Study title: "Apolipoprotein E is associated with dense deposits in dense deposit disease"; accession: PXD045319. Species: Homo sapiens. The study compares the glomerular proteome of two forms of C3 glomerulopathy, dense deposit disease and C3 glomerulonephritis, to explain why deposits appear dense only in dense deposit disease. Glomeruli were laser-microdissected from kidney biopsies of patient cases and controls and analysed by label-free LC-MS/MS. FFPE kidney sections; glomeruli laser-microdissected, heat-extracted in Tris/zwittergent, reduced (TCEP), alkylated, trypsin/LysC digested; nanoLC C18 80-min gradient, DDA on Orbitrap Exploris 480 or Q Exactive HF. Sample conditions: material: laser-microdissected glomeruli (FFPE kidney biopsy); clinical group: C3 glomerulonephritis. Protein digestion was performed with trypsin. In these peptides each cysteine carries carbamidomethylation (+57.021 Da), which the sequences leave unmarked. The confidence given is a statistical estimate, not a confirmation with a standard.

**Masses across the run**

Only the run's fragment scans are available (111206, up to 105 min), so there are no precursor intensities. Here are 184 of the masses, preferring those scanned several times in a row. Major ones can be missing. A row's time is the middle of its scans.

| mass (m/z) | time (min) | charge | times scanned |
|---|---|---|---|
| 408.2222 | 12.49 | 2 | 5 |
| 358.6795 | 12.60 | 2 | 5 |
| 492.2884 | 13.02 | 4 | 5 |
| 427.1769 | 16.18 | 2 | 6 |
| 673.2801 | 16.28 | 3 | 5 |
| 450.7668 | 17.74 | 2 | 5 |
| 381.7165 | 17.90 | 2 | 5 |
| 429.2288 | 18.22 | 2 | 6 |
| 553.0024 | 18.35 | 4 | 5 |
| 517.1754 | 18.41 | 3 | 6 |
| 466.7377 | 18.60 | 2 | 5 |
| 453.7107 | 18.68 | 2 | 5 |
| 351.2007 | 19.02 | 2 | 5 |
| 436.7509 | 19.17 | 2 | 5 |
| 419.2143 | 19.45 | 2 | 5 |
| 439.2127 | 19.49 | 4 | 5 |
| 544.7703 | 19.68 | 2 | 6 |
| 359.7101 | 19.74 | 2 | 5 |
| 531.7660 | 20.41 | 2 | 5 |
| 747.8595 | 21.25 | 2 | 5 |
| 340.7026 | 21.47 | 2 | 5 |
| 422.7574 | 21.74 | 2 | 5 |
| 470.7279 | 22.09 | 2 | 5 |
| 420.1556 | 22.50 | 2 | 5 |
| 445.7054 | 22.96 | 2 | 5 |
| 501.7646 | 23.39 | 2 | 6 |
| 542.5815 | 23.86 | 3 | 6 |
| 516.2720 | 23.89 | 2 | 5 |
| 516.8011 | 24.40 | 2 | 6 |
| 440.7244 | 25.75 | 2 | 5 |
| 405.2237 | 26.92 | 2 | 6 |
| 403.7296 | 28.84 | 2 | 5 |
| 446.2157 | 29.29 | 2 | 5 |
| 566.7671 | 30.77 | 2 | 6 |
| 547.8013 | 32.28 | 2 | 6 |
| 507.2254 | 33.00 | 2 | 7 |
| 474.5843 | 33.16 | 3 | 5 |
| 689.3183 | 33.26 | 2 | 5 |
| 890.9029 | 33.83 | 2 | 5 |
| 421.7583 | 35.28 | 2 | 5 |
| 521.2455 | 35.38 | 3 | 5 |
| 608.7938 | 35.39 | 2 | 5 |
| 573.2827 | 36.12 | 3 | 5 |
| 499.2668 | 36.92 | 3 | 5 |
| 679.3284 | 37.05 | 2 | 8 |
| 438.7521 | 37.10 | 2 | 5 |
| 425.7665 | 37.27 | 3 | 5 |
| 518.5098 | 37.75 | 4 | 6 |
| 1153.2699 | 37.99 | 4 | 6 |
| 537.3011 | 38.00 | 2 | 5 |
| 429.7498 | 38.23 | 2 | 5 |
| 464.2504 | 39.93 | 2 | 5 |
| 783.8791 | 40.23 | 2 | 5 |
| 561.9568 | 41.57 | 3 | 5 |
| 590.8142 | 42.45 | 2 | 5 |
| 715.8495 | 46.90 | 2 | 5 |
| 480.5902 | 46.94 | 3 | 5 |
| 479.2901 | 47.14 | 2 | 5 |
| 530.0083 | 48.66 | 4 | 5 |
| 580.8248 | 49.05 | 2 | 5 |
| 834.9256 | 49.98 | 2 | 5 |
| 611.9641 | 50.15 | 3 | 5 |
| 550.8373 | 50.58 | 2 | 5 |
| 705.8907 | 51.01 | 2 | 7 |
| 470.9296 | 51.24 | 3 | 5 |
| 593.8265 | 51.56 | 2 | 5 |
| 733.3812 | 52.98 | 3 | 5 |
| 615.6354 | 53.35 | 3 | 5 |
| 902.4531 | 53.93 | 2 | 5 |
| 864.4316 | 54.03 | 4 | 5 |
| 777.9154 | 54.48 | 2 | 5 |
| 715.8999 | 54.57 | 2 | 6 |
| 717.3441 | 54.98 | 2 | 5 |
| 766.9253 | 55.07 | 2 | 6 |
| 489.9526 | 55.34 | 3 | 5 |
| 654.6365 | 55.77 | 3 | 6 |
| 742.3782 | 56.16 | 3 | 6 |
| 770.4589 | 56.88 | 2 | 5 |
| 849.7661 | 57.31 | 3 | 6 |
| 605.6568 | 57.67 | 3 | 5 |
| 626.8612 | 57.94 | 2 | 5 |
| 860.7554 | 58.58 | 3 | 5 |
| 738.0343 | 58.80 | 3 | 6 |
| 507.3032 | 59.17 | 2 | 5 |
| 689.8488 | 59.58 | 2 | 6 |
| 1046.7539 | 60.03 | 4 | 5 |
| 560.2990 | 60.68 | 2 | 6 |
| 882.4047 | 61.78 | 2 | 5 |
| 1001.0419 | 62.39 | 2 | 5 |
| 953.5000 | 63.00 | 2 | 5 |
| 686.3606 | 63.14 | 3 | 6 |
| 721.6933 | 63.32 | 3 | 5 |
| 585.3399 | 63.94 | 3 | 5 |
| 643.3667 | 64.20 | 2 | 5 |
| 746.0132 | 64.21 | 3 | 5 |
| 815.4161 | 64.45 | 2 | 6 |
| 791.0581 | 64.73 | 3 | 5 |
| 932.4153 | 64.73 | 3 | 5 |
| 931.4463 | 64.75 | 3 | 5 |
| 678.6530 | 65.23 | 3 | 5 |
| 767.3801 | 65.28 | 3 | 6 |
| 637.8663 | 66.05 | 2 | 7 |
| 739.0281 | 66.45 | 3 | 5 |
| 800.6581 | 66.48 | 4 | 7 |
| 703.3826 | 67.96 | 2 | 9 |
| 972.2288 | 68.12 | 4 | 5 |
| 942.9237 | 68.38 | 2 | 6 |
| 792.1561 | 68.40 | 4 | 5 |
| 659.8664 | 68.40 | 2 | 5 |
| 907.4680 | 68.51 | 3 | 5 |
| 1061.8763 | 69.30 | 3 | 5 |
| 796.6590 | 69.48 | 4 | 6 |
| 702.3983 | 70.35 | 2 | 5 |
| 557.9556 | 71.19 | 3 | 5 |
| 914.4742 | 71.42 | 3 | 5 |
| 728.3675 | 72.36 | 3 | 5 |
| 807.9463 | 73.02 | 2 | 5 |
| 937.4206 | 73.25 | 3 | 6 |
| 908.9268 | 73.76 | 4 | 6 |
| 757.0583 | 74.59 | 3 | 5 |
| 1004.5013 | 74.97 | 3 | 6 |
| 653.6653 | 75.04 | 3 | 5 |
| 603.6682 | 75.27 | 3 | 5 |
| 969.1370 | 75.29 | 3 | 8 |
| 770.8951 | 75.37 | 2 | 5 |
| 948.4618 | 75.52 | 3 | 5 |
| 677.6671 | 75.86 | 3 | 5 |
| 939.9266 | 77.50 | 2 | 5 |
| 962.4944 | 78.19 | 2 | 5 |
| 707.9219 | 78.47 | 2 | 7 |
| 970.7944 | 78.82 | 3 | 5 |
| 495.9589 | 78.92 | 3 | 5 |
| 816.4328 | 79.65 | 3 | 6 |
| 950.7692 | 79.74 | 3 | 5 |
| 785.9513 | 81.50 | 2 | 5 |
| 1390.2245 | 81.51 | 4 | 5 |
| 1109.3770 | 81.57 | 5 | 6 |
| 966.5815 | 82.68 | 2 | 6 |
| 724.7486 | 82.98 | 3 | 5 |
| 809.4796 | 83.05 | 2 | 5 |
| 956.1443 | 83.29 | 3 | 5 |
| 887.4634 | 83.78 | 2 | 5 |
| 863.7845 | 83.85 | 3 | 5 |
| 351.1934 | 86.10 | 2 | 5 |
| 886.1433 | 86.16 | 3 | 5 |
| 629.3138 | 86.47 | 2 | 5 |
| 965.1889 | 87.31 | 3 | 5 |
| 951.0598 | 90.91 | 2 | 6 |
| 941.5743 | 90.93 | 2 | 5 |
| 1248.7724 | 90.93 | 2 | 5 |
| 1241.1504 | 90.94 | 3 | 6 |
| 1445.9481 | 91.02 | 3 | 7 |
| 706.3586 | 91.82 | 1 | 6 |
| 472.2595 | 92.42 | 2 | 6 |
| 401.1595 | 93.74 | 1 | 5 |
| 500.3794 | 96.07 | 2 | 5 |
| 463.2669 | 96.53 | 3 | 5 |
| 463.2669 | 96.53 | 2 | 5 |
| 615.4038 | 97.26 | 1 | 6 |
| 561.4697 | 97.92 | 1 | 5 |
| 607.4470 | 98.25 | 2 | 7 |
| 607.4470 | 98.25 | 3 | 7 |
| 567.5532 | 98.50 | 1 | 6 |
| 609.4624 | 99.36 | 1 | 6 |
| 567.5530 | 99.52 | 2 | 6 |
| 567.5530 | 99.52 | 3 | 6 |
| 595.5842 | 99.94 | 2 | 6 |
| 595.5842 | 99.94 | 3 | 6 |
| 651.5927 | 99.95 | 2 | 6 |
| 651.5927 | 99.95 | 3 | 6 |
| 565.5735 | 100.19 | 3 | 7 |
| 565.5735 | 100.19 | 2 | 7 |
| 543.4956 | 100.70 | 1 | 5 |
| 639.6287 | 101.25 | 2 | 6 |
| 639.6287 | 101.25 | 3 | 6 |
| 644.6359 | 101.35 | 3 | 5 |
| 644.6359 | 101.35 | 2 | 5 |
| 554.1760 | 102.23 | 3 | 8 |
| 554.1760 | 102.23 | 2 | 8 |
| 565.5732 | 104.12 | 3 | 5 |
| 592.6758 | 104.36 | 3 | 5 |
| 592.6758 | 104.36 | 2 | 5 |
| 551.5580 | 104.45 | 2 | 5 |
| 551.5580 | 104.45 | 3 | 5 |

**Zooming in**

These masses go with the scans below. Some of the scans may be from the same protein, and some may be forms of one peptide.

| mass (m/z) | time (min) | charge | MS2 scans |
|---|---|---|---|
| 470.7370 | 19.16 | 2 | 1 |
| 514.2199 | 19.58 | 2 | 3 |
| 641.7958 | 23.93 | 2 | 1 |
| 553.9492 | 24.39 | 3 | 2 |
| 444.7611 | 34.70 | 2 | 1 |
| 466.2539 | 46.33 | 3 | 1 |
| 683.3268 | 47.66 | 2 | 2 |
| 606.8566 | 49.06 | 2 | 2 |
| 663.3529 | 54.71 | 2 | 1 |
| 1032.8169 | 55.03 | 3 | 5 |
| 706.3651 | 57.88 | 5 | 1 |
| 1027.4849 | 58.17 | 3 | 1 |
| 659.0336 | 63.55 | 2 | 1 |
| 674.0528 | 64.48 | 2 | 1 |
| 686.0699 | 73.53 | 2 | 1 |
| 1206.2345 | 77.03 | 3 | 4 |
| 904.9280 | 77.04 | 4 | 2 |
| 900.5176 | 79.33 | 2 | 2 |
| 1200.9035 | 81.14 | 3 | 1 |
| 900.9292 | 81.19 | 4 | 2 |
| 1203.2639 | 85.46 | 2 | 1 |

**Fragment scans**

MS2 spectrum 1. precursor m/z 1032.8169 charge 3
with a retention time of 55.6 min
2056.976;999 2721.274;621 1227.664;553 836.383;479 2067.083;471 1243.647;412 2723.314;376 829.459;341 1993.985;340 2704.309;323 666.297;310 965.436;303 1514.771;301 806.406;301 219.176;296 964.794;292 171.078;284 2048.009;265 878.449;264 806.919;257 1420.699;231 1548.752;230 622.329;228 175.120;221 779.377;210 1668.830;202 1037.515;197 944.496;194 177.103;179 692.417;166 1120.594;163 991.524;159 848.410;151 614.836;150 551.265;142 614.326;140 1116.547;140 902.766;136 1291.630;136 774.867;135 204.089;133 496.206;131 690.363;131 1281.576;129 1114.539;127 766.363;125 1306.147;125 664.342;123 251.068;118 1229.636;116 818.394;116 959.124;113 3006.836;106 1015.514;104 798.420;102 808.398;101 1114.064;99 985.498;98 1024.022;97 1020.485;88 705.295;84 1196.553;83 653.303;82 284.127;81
Possible identities:
- GFP[Oxidation]GP[Oxidation]P[Oxidation]GPDGLP[Oxidation]GSMGPP[Oxidation]GTP[Oxidation]SVDHGFLVTR (prob. 0.25)
- GFP[Oxidation]GP[Oxidation]P[Oxidation]GPDGLPGSM[Oxidation]GPP[Oxidation]GTP[Oxidation]SVDHGFLVTR (prob. 0.05)
- GFP[Oxidation]GPP[Oxidation]GP[Oxidation]DGLPGSM[Oxidation]GPP[Oxidation]GTP[Oxidation]SVDHGFLVTR (prob. 0.05)
- something else (prob. 0.65)
Ions assigned (top candidate):
- 175.120: y1
- 177.103: a2
- 284.127: internal P[Oxidation]GP[Oxidation]
- 496.206: internal P[Oxidation]P[Oxidation]GPD
- 622.329: y11(2+)
- 664.342: y12-NH3(2+)
- 692.417: y6
- 806.406: y15(2+)
- 829.459: y7
- 944.496: y8
- 964.794: y29(3+)
- 1020.485: y20-NH3(2+)
- 1114.064: y22(2+)
- 1243.647: y11
- 1514.771: y14
- 1668.830: y16
- 2056.976: y20
- 2704.309: y27-H2O

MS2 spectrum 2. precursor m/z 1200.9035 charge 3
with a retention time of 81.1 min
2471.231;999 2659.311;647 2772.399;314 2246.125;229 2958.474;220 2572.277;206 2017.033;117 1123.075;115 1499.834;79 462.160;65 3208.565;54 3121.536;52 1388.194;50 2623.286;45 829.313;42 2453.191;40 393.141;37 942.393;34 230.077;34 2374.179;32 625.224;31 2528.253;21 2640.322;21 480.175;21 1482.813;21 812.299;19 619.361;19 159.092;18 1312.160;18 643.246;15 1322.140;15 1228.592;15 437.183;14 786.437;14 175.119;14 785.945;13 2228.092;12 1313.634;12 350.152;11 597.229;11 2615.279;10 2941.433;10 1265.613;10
Possible identities:
- NDYSYWLSTPEPMPMSMAPITGENIRPFISR (prob. 0.99)
Ions assigned:
- 159.092: immonium W
- 175.119: y1
- 230.077: b2
- 350.152: internal YW
- 393.141: b3
- 437.183: internal SYW
- 462.160: b4-H2O
- 480.175: b4
- 619.361: y5
- 625.224: b5-H2O
- 785.945: y14(2+)
- 812.299: b6-NH3
- 829.313: b6
- 942.393: b7
- 1123.075: y20(2+)
- 1482.813: y13-NH3
- 1499.834: y13
- 2017.033: y18
- 2228.092: y20-NH3
- 2374.179: y21
- 2471.231: y22
- 2572.277: y23
- 2659.311: y24
- 2772.399: y25
- 2941.433: y26-NH3
- 2958.474: y26
- 3121.536: y27
- 3208.565: y28

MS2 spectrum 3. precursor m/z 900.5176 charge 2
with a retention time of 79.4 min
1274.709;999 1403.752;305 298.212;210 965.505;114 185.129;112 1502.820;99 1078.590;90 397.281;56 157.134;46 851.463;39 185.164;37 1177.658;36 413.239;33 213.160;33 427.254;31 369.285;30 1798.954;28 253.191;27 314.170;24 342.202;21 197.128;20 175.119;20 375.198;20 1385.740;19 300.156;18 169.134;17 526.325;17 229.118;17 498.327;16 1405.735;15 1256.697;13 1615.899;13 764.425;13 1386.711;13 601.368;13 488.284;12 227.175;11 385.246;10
Possible identities:
- ALLVEPVINSYLLAER (prob. 0.99)
Ions assigned:
- 157.134: a2
- 169.134: internal PV-CO
- 175.119: y1
- 185.129: b2
- 185.164: internal LV-CO
- 197.128: internal PV
- 213.160: internal LV
- 227.175: internal LL
- 229.118: internal VE
- 298.212: b3
- 314.170: internal LAE
- 342.202: internal LVE
- 369.285: a4
- 375.198: y3
- 397.281: b4
- 427.254: internal LLAE
- 488.284: y4
- 498.327: a5
- 526.325: b5
- 601.368: y5
- 764.425: y6
- 851.463: y7
- 965.505: y8
- 1078.590: y9
- 1177.658: y10
- 1256.697: y11-H2O
- 1274.709: y11
- 1385.740: y12-H2O
- 1403.752: y12
- 1502.820: y13
- 1615.899: y14

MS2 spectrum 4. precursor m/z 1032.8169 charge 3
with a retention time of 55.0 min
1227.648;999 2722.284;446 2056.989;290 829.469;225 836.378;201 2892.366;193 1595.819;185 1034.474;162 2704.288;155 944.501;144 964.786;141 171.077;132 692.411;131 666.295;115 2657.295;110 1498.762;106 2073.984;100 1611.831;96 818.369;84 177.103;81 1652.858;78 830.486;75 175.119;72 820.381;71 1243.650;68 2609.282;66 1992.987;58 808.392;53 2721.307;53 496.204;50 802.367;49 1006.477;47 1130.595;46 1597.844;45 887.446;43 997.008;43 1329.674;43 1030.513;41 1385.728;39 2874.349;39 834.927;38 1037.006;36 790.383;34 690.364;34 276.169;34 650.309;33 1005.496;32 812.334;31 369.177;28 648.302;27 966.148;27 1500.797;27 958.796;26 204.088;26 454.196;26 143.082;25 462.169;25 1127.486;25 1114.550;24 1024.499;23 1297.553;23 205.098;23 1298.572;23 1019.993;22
Possible identities:
- GFP[Oxidation]GPP[Oxidation]GPDGLP[Oxidation]GSM[Oxidation]GP[Oxidation]P[Oxidation]GTPSVDHGFLVTR (prob. 0.30)
- GFP[Oxidation]GP[Oxidation]P[Oxidation]GPDGLP[Oxidation]GSM[Oxidation]GPP[Oxidation]GTPSVDHGFLVTR (prob. 0.25)
- GFP[Oxidation]GP[Oxidation]P[Oxidation]GPDGLP[Oxidation]GSMGP[Oxidation]P[Oxidation]GTPSVDHGFLVTR (prob. 0.10)
- something else (prob. 0.35)
Ions assigned (top candidate):
- 143.082: internal P[Oxidation]G-CO
- 171.077: internal P[Oxidation]G
- 175.119: y1
- 177.103: a2
- 205.098: b2
- 276.169: y2
- 369.177: internal P[Oxidation]GTP
- 462.169: internal P[Oxidation]GSM[Oxidation]G
- 692.411: y6
- 829.469: y7
- 834.927: y16(2+)
- 944.501: y8
- 964.786: y29(3+)
- 1006.477: b11-H2O
- 1037.006: y20(2+)
- 1130.595: y10
- 1227.648: y11
- 1385.728: y13
- 1498.762: y14
- 1611.831: y15
- 2704.288: y27-H2O
- 2722.284: y27
- 2874.349: y29-H2O
- 2892.366: y29

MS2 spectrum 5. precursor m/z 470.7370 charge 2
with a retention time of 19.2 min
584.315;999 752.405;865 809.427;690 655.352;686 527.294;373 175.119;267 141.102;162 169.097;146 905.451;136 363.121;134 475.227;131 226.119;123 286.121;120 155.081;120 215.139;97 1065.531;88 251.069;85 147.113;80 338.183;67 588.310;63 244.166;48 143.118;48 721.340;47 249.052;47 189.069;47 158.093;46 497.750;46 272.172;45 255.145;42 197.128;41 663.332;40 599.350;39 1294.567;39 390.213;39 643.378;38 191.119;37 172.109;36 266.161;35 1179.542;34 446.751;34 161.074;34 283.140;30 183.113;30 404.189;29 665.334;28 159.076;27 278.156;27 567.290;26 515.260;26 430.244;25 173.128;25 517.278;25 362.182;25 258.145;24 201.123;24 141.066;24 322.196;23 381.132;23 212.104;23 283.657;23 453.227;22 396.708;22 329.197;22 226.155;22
Possible identities:
- MGPAGPTGPR (prob. 0.99)
Ions assigned:
- 141.066: internal TG-H2O
- 141.102: internal PA-CO
- 155.081: internal GP
- 158.093: y1-NH3
- 159.076: internal TG
- 161.074: a2
- 169.097: internal PA
- 175.119: y1
- 189.069: b2
- 226.119: internal GPA
- 255.145: y2-NH3
- 272.172: y2
- 283.140: internal GPAG
- 283.657: y6-H2O(2+)
- 286.121: b3
- 329.197: y3
- 430.244: y4
- 527.294: y5
- 567.290: y6-NH3
- 584.315: y6
- 655.352: y7
- 752.405: y8
- 809.427: y9

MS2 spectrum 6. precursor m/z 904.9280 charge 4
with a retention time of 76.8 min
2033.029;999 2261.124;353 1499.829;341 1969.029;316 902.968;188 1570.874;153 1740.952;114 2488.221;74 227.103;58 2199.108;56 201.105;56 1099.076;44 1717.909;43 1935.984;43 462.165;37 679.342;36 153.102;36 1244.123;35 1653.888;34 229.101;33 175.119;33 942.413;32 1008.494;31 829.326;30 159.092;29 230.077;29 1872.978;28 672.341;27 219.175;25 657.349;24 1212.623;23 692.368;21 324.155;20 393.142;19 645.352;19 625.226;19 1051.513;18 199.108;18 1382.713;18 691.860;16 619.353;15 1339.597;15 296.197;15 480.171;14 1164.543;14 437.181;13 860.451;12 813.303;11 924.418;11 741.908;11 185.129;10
Compared with scan 2, this peptide measures about 15.99 Da heavier. The peaks in common include that scan's b2, b3, b4, b6, b7, y1, y5 and y13. Moved by the same mass: that scan's y18 to 2033.029.
Possible identities:
- NDYSYWLSTPEPMPMSM[Oxidation]APITGENIRPFISR (prob. 0.98)
Ions assigned:
- 159.092: immonium W
- 175.119: y1
- 199.108: internal TP
- 201.105: internal PM-CO
- 227.103: internal PE
- 229.101: internal PM
- 230.077: b2
- 324.155: internal PEP
- 393.142: b3
- 437.181: internal SYW
- 462.165: b4-H2O
- 480.171: b4
- 619.353: y5
- 625.226: b5-H2O
- 645.352: y11(2+)
- 741.908: y13-NH3(2+)
- 829.326: b6
- 902.968: y16(2+)
- 942.413: b7
- 1008.494: y18-NH3(2+)
- 1244.123: y22(2+)
- 1499.829: y13
- 1570.874: y14
- 1717.909: y15
- 1740.952: y16-CH4SO
- 1935.984: y17
- 1969.029: y18-CH4SO
- 2033.029: y18
- 2261.124: y20

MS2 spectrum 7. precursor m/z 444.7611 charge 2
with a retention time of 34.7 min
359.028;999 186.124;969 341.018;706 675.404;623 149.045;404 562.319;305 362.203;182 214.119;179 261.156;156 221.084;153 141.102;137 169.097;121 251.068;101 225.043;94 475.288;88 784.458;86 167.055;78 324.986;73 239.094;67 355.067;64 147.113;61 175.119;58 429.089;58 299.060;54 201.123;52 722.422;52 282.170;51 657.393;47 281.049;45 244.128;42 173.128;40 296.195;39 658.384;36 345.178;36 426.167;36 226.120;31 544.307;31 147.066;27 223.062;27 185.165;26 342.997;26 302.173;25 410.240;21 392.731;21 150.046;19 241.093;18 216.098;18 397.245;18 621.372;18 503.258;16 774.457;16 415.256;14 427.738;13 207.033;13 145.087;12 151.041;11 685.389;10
Possible identities:
- NVLSLTNK (prob. 0.99)
Ions assigned:
- 147.113: y1
- 173.128: internal LS-CO
- 186.124: a2
- 201.123: internal LS
- 214.119: b2
- 216.098: internal TN
- 244.128: y2-NH3
- 261.156: y2
- 302.173: internal SLT
- 345.178: y3-NH3
- 362.203: y3
- 415.256: internal LSLT
- 475.288: y4
- 544.307: y5-H2O
- 562.319: y5
- 657.393: y6-H2O
- 675.404: y6

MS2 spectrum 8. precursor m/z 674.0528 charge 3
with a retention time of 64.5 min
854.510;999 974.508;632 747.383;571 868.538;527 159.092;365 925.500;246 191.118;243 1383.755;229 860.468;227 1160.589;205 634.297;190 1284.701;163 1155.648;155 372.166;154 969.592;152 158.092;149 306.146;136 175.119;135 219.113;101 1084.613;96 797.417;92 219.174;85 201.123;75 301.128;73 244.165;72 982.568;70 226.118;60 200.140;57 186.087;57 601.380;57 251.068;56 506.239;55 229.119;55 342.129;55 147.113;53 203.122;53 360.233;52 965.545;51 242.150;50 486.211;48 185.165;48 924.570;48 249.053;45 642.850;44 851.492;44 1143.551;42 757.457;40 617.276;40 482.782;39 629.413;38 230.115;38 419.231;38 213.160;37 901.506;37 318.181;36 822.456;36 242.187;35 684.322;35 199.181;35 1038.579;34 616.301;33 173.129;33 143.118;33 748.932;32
Possible identities:
- LKPEDITQIQPQ[Deamidated]QLVLR (prob. 0.45)
- LKPEDITQIQPQQ[Deamidated]LVLR (prob. 0.35)
- something else (prob. 0.20)
Ions assigned (top candidate):
- 158.092: y1-NH3
- 175.119: y1
- 242.187: b2
- 342.129: internal PED
- 684.322: internal PEDITQ
- 757.457: y6
- 854.510: y7
- 925.500: b8
- 965.545: y8-NH3
- 982.568: y8
- 1038.579: b9

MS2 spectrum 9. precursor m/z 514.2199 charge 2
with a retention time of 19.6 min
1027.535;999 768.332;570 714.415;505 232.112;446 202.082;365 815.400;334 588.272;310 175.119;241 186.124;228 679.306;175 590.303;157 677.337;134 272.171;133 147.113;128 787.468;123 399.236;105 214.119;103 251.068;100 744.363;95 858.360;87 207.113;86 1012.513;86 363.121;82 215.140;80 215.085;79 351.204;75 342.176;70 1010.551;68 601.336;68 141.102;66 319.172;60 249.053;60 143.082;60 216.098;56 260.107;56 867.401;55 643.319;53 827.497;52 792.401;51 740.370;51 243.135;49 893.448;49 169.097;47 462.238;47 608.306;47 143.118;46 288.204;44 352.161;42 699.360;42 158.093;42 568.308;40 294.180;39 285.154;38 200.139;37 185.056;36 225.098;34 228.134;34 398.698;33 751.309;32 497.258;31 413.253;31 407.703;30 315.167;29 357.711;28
Possible identities:
- CVCEQGFK (prob. 0.99)
Ions assigned:
- 147.113: y1
- 232.112: a2
- 260.107: b2
- 294.180: y2
- 351.204: y3
- 462.238: y4-NH3
- 590.303: y5-H2O
- 608.306: y5
- 751.309: y6-NH3
- 768.332: y6
- 867.401: y7

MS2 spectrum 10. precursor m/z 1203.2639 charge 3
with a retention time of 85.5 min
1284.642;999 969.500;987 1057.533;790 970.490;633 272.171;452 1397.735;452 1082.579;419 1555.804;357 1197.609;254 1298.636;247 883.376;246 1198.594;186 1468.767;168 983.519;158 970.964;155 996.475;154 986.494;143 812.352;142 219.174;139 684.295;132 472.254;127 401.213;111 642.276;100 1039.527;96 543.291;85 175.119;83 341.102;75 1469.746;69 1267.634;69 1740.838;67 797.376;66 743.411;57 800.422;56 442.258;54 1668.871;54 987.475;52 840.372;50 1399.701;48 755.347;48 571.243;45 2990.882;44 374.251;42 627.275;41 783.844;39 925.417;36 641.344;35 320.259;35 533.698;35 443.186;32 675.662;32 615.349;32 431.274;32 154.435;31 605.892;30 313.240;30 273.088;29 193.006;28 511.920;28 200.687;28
Possible identities:
- FLLGPSGGAGEAPGSPDTEQALSALSDLPESLAAEPR (prob. 0.99)
Ions assigned:
- 175.119: y1
- 272.171: y2
- 401.213: y3
- 431.274: b4
- 472.254: y4
- 543.291: y5
- 615.349: b6
- 642.276: internal PDTEQA
- 743.411: y7
- 800.422: b9
- 969.500: y9
- 986.494: b11
- 1039.527: b12-H2O
- 1057.533: b12
- 1082.579: y10
- 1197.609: y11
- 1267.634: y12-NH3
- 1284.642: y12
- 1298.636: b15
- 1397.735: y13
- 1468.767: y14
- 1555.804: y15
- 1668.871: y16
- 1740.838: b19

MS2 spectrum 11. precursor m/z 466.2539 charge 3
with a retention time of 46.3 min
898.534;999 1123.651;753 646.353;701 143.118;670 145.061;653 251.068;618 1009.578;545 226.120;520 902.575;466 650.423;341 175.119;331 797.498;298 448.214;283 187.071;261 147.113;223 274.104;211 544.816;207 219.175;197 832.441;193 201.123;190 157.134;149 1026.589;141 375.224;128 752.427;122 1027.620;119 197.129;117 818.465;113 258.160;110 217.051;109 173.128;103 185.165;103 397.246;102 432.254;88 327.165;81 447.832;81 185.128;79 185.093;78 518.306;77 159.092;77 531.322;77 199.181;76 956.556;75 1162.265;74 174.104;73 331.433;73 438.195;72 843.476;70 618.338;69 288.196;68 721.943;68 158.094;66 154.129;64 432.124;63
Possible identities:
- SGEPQTFTLK[Methyl]FK (prob. 0.75)
- SGEPQTFTLKFK[Methyl] (prob. 0.05)
- something else (prob. 0.20)
Ions assigned (top candidate):
- 145.061: b2
- 147.113: y1
- 187.071: internal GE
- 226.120: internal PQ
- 274.104: b3
- 327.165: internal PQT
- 375.224: y9(3+)
- 618.338: y10-NH3(2+)
- 646.353: y11-H2O(2+)
- 650.423: y5
- 797.498: y6
- 898.534: y7
- 1009.578: y8-NH3
- 1026.589: y8
- 1123.651: y9

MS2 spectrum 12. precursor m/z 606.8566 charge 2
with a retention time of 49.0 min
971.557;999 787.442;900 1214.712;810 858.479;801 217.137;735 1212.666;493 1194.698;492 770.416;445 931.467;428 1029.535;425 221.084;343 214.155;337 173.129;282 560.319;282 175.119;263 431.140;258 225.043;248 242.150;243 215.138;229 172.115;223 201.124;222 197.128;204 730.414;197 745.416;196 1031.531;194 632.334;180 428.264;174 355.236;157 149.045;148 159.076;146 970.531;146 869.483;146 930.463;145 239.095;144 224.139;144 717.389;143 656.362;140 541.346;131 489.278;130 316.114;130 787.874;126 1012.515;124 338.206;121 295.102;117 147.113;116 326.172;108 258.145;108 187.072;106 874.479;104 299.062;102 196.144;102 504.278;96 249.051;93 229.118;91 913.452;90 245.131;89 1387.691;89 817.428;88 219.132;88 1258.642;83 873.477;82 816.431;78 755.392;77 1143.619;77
Possible identities:
- QLLAGGIAGAVSR (prob. 0.99)
Ions assigned:
- 175.119: y1
- 214.155: a2
- 224.139: b2-H2O
- 242.150: b2
- 258.145: internal AVS
- 338.206: b3-NH3
- 355.236: b3
- 489.278: y5
- 560.319: y6
- 730.414: y8
- 770.416: y9-NH3
- 787.442: y9
- 858.479: y10
- 971.557: y11

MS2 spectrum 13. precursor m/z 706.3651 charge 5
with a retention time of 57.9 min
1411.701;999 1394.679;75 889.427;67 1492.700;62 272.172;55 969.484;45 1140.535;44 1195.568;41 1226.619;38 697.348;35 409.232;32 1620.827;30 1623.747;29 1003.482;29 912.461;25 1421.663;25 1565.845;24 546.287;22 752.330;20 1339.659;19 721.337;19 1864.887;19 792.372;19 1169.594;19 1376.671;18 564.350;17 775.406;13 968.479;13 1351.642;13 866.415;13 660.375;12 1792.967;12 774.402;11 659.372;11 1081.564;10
Possible identities: no peptide assigned

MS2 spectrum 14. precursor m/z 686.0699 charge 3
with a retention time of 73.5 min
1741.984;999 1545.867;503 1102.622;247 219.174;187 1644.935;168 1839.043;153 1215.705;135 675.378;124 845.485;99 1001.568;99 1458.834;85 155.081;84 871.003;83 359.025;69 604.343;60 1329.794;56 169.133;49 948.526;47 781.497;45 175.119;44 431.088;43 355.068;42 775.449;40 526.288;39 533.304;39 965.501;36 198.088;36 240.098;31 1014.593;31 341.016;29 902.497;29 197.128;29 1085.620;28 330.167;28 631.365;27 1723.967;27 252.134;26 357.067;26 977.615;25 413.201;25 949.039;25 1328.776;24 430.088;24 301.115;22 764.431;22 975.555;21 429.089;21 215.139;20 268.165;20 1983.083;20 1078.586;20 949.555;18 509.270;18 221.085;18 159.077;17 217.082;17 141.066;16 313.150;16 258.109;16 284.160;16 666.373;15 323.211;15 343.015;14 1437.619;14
Possible identities:
- VRALLVEPVINSYLLAER with an M+1 precursor (prob. 0.65)
- something else (prob. 0.35)
Ions assigned:
- 175.119: y1
- 764.431: y6
- 775.449: b14-H2O(2+)
- 781.497: b7
- 965.501: y8
- 977.615: b9
- 1078.586: y9

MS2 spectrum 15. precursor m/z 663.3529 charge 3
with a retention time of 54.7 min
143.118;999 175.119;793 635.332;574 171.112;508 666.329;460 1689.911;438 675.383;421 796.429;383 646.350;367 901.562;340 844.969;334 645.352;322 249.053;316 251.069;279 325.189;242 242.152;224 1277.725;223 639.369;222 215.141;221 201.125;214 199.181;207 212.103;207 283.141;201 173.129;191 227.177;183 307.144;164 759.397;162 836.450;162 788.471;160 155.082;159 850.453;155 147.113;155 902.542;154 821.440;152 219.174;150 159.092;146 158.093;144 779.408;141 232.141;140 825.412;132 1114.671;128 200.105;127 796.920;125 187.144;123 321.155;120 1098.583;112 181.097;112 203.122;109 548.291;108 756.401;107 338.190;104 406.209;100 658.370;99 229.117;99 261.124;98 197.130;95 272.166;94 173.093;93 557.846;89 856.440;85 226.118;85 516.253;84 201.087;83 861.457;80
Possible identities:
- GLEPGQEYNVLLTAEK[Methyl]GR (prob. 0.80)
- GLEPGQEYNVLLTAE[Methyl]KGR (prob. 0.10)
Ions assigned (top candidate):
- 143.118: a2
- 158.093: y1-NH3
- 171.112: b2
- 175.119: y1
- 232.141: y2
- 283.141: internal PGQ
- 338.190: y6(2+)
- 639.369: y11(2+)
- 675.383: y6
- 759.397: y13-NH3(2+)
- 788.471: y7
- 796.429: y14(2+)
- 836.450: y15-NH3(2+)
- 901.562: y8
- 1114.671: y10
- 1277.725: y11

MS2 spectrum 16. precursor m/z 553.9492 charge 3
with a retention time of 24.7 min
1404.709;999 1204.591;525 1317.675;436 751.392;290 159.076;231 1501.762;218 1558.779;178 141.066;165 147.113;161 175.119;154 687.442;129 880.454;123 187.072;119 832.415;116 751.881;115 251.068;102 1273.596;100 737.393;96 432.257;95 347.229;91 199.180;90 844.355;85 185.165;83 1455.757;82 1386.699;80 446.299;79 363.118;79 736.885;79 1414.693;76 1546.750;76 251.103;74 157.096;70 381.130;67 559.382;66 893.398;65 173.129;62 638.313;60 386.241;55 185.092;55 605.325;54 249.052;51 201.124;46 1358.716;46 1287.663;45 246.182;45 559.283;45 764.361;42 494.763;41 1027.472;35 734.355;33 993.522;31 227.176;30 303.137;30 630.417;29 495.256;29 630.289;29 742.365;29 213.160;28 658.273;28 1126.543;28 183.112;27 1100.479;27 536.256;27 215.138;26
Possible identities:
- TGPSLSERPTSDSVAR (prob. 0.99)
Ions assigned:
- 141.066: b2-H2O
- 157.096: internal PS-CO
- 159.076: b2
- 173.129: internal SL-CO
- 175.119: y1
- 183.112: internal SL-H2O
- 185.092: internal PS
- 201.124: internal SL
- 432.257: y4
- 494.763: y9(2+)
- 559.283: y10(2+)
- 734.355: b15-H2O(2+)
- 751.392: y14(2+)
- 832.415: y8
- 1204.591: y11
- 1317.675: y12
- 1386.699: y13-H2O
- 1404.709: y13
- 1414.693: b14
- 1501.762: y14
- 1558.779: y15

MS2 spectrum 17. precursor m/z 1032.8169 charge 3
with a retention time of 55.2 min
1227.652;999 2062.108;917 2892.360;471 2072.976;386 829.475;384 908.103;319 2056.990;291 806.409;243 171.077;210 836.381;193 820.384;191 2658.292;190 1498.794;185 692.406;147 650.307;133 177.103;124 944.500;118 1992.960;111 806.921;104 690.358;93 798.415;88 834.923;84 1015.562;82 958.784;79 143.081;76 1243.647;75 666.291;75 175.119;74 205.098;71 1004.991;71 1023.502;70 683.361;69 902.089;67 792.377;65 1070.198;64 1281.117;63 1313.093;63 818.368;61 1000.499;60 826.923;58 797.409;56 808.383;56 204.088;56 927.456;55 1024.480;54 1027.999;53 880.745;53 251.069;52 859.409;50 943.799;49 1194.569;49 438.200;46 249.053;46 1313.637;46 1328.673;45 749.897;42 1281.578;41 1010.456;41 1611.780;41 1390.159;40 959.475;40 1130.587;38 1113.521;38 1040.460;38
Possible identities:
- GFP[Oxidation]GPP[Oxidation]GPDGLP[Oxidation]GSM[Oxidation]GP[Oxidation]P[Oxidation]GTPSVDHGFLVTR (prob. 0.60)
- something else (prob. 0.40)
Ions assigned:
- 143.081: internal P[Oxidation]G-CO
- 171.077: internal P[Oxidation]G
- 175.119: y1
- 177.103: a2
- 205.098: b2
- 438.200: internal P[Oxidation]GPP[Oxidation]G
- 692.406: y6
- 749.897: y14(2+)
- 797.409: y15-H2O(2+)
- 806.409: y15(2+)
- 829.475: y7
- 834.923: y16(2+)
- 927.456: y8-NH3
- 944.500: y8
- 1024.480: b11
- 1027.999: y20-H2O(2+)
- 1113.521: y22-NH3(2+)
- 1130.587: y10
- 1227.652: y11
- 1281.578: b14
- 1390.159: y28(2+)
- 1498.794: y14
- 2072.976: y20
- 2658.292: y27-CH4SO
- 2892.360: y29

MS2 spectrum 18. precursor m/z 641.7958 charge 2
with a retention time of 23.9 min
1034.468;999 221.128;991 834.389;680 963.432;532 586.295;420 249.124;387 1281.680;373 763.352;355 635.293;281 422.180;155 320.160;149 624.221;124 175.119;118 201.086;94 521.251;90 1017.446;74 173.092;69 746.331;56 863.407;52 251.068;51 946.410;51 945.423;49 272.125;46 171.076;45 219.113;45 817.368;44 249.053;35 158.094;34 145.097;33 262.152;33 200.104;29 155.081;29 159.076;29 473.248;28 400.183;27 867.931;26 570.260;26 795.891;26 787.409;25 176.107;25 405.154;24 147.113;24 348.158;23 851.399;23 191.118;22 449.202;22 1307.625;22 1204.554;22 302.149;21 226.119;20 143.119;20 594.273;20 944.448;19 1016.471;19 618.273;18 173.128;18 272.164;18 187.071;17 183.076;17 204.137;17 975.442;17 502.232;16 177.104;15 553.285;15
Possible identities:
- TFAEAQNVCSR (prob. 0.99)
Ions assigned:
- 158.094: y1-NH3
- 173.092: internal AE-CO
- 175.119: y1
- 183.076: internal AE-H2O
- 191.118: internal FA-CO
- 200.104: internal AQ
- 201.086: internal AE
- 219.113: internal FA
- 221.128: a2
- 249.124: b2
- 262.152: y2
- 272.125: internal AEA
- 302.149: b3-H2O
- 320.160: b3
- 348.158: internal FAE
- 400.183: internal AEAQ
- 405.154: y3-NH3
- 422.180: y3
- 449.202: b4
- 502.232: b5-H2O
- 521.251: y4
- 635.293: y5
- 746.331: y6-NH3
- 763.352: y6
- 817.368: y7-NH3
- 834.389: y7
- 945.423: y8-H2O
- 946.410: y8-NH3
- 963.432: y8
- 1017.446: y9-NH3
- 1034.468: y9

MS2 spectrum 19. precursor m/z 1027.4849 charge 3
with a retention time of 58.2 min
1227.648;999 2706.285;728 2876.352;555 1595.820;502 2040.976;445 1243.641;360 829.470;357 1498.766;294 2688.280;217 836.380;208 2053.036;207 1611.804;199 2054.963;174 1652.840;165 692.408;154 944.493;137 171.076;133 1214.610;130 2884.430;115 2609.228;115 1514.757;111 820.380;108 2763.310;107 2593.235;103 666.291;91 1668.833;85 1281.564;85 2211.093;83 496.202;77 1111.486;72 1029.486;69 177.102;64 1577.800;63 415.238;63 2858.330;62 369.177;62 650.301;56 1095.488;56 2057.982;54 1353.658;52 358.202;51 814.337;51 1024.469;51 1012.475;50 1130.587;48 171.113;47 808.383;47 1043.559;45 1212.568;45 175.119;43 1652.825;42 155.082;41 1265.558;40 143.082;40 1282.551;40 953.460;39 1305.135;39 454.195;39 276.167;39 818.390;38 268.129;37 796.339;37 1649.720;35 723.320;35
Possible identities:
- GFP[Oxidation]GPP[Oxidation]GP[Oxidation]DGLP[Oxidation]GSMGPP[Oxidation]GTPSVDHGFLVTR (prob. 0.30)
- GFP[Oxidation]GP[Oxidation]P[Oxidation]GPDGLP[Oxidation]GSMGPP[Oxidation]GTPSVDHGFLVTR (prob. 0.15)
- GFP[Oxidation]GPP[Oxidation]GPDGLP[Oxidation]GSM[Oxidation]GPP[Oxidation]GTPSVDHGFLVTR (prob. 0.15)
- something else (prob. 0.40)
Ions assigned (top candidate):
- 143.082: internal P[Oxidation]G-CO
- 155.082: internal GP
- 171.076: internal P[Oxidation]G
- 171.113: internal GL
- 175.119: y1
- 177.102: a2
- 268.129: internal P[Oxidation]GP
- 276.167: y2
- 369.177: internal PP[Oxidation]GT
- 415.238: y7(2+)
- 496.202: internal PP[Oxidation]GP[Oxidation]D
- 692.408: y6
- 829.470: y7
- 944.493: y8
- 1012.475: y20-NH3(2+)
- 1043.559: y9
- 1130.587: y10
- 1227.648: y11
- 1353.658: y27(2+)
- 1498.766: y14
- 1577.800: y15-H2O
- 1595.820: y15
- 1652.840: y16
- 2040.976: y20
- 2211.093: y22
- 2609.228: y26
- 2688.280: y27-H2O
- 2706.285: y27
- 2763.310: y28
- 2858.330: y29-H2O
- 2876.352: y29

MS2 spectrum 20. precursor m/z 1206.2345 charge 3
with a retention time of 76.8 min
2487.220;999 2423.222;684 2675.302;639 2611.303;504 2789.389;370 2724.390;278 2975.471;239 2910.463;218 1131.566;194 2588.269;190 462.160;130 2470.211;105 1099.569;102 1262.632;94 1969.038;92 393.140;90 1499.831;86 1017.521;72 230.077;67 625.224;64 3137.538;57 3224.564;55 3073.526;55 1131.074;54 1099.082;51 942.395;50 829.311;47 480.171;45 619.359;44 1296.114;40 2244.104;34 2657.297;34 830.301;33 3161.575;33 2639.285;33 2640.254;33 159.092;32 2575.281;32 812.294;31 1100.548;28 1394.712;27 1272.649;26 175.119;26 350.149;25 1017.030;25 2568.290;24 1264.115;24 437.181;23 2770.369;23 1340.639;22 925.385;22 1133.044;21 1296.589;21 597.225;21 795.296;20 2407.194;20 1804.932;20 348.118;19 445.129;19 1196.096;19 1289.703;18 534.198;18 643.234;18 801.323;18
The same neutral mass as scan 6, in a different charge state and at about the same time. The peaks in common include that scan's b2, b3, b4, b6, b7, y1, y5 and y13.
Possible identities:
- NDYSYWLSTPEPMPMSM[Oxidation]APITGENIRPFISR (prob. 0.80)
- NDYSYWLSTPEPMPM[Oxidation]SMAPITGENIRPFISR (prob. 0.20)
Ions assigned (top candidate):
- 159.092: immonium W
- 175.119: y1
- 230.077: b2
- 350.149: internal YW
- 393.140: b3
- 437.181: internal SYW
- 462.160: b4-H2O
- 480.171: b4
- 619.359: y5
- 625.224: b5-H2O
- 643.234: b5
- 801.323: a6
- 812.294: b6-NH3
- 829.311: b6
- 925.385: b7-NH3
- 942.395: b7
- 1017.030: y18(2+)
- 1131.074: y20(2+)
- 1272.649: y11-NH3
- 1289.703: y11
- 1394.712: y25(2+)
- 1499.831: y13
- 1804.932: y16
- 1969.038: y18-CH4SO
- 2244.104: y20-NH3
- 2423.222: y22-CH4SO
- 2470.211: y22-NH3
- 2487.220: y22
- 2588.269: y23
- 2611.303: y24-CH4SO
- 2657.297: y24-H2O
- 2675.302: y24
- 2724.390: y25-CH4SO
- 2770.369: y25-H2O
- 2910.463: y26-CH4SO
- 3073.526: y27-CH4SO
- 3137.538: y27
- 3224.564: y28

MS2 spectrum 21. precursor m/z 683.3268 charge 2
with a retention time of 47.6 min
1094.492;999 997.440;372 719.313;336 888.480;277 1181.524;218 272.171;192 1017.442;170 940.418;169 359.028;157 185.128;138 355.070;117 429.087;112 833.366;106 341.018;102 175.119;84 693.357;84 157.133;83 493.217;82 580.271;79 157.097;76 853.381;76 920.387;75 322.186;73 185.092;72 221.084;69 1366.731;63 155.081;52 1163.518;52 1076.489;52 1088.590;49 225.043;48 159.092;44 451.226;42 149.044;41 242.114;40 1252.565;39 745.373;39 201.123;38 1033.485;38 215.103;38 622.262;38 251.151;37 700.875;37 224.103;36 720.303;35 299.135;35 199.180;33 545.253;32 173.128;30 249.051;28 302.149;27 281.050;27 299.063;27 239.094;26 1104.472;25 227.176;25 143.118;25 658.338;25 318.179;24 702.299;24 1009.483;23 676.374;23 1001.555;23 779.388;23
Possible identities:
- LASPGSCLEEFR (prob. 0.99)
Ions assigned:
- 155.081: internal PG
- 157.097: internal SP-CO
- 157.133: a2
- 175.119: y1
- 185.092: internal SP
- 185.128: b2
- 224.103: internal SPG-H2O
- 242.114: internal SPG
- 322.186: y2
- 451.226: y3
- 580.271: y4
- 693.357: y5
- 853.381: y6
- 940.418: y7
- 997.440: y8
- 1076.489: y9-H2O
- 1094.492: y9
- 1163.518: y10-H2O
- 1181.524: y10
- 1252.565: y11

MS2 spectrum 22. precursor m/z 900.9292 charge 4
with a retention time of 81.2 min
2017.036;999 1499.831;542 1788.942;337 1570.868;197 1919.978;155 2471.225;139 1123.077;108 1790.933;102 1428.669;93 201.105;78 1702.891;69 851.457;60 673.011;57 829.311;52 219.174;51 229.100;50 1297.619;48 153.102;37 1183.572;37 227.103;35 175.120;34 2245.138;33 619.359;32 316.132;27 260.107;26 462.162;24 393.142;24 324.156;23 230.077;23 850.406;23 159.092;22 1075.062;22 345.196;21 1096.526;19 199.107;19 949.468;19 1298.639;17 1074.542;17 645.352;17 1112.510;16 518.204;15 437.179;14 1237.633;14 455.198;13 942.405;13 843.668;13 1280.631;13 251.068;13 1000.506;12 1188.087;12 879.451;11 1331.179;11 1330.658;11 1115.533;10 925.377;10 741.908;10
The same neutral mass as scan 2, in a different charge state and at about the same time. Recurring here: that scan's b6, b7, y1, y5, y13, y18, y20(2+) and y22.
Possible identities:
- NDYSYWLSTPEPMPMSMAPITGENIRPFISR (prob. 0.99)
Ions assigned:
- 159.092: immonium W
- 175.120: y1
- 199.107: internal TP
- 201.105: internal PM-CO
- 227.103: internal PE
- 229.100: internal PM
- 230.077: b2
- 316.132: internal PMS
- 324.156: internal PEP
- 393.142: b3
- 437.179: internal SYW
- 455.198: internal PEPM
- 462.162: b4-H2O
- 619.359: y5
- 645.352: y11(2+)
- 673.011: y18(3+)
- 741.908: y13-NH3(2+)
- 829.311: b6
- 843.668: y29(4+)
- 851.457: y15(2+)
- 925.377: b7-NH3
- 942.405: b7
- 1000.506: y18-NH3(2+)
- 1074.542: y19(2+)
- 1123.077: y20(2+)
- 1499.831: y13
- 1570.868: y14
- 1788.942: y16
- 1919.978: y17
- 2017.036: y18
- 2245.138: y20
- 2471.225: y22

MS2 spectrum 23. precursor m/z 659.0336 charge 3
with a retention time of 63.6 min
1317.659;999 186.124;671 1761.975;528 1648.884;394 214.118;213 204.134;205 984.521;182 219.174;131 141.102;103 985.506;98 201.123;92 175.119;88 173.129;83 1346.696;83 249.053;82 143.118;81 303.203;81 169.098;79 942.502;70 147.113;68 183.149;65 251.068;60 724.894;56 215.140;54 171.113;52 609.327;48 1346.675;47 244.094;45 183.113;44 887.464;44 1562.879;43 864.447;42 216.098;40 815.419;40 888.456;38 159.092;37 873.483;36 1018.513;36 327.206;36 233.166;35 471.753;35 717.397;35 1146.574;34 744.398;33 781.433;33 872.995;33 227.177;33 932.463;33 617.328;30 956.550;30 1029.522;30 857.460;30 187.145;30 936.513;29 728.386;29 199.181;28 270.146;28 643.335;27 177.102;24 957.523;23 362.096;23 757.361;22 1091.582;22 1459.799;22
Possible identities:
- NVLSLTNK[Methyl]GEVFNELVGK (prob. 0.35)
- something else (prob. 0.65)
Ions assigned:
- 147.113: y1
- 186.124: a2
- 204.134: y2
- 214.118: b2
- 303.203: y3
- 327.206: b3
- 724.894: y13(2+)
- 781.433: y14(2+)
- 1091.582: y10
- 1648.884: y15
- 1761.975: y16

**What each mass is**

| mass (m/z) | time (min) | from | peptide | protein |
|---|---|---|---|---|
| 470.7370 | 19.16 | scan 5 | MGPAGPTGPR | COL4A1 |
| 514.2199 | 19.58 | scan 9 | CVCEQGFK | TNC |
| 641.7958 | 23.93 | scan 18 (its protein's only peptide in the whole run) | TFAEAQNVCSR | PRG3 (rests on one peptide) |
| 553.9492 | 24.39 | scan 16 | TGPSLSERPTSDSVAR | RASSF8 |
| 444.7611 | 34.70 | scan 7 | NVLSLTNK | ITGB1 |
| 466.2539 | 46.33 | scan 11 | SGEPQTFTLK[Methyl]FK (site uncertain) | ITGB1 |
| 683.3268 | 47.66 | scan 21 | LASPGSCLEEFR | COL4A1 (or a close relative) |
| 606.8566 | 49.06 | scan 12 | QLLAGGIAGAVSR | SLC25A24 |
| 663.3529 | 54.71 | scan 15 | GLEPGQEYNVLLTAEK[Methyl]GR (site uncertain) | TNC |
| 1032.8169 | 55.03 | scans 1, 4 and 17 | GFP[Oxidation]GPP[Oxidation]GPDGLP[Oxidation]GSM[Oxidation]GP[Oxidation]P[Oxidation]GTPSVDHGFLVTR (uncertain) | COL4A1, if the peptide is right |
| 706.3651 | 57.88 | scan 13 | unlabelled | - |
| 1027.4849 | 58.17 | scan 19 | GFP[Oxidation]GPP[Oxidation]GP[Oxidation]DGLP[Oxidation]GSMGPP[Oxidation]GTPSVDHGFLVTR (only a guess) | COL4A1, if the peptide is right |
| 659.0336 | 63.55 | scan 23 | NVLSLTNK[Methyl]GEVFNELVGK (only a guess) | ITGB1, if the peptide is right |
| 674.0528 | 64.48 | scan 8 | LKPEDITQIQPQ[Deamidated]QLVLR (site uncertain) | ITGB1 |
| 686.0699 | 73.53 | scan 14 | VRALLVEPVINSYLLAER with an M+1 precursor (uncertain) | TGM2, if the peptide is right |
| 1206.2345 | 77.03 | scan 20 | NDYSYWLSTPEPMPMSM[Oxidation]APITGENIRPFISR (site uncertain) | COL4A1 |
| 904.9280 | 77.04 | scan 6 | NDYSYWLSTPEPMPMSM[Oxidation]APITGENIRPFISR | COL4A1 |
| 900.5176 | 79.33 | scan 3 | ALLVEPVINSYLLAER | TGM2 |
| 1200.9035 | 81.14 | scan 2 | NDYSYWLSTPEPMPMSMAPITGENIRPFISR | COL4A1 |
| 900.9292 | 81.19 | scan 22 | NDYSYWLSTPEPMPMSMAPITGENIRPFISR | COL4A1 |
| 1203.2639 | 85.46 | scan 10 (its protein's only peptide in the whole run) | FLLGPSGGAGEAPGSPDTEQALSALSDLPESLAAEPR | FMN2 (rests on one peptide) |

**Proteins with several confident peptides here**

- Scans 2, 5, 6, 20, 21 and 22: 3 peptides of Collagen alpha-1(IV) chain (COL4A1, P02462). These scans cover residues 1410-1419, 1517-1547 and 1598-1609 of its 1669 residues. 1 of the peptides could also come from a close relative. Scans 1, 4, 17 and 19 may belong here too.
- Scans 7, 8 and 11: 3 peptides of Integrin beta-1 (ITGB1, P05556). These scans cover residues 106-122, 125-136 and 221-228 of its 798 residues. Scan 23 may belong here too.
- Scans 9 and 15: 2 peptides of Tenascin (TNC, P24821). These scans cover residues 454-461 and 1042-1059 of its 2201 residues.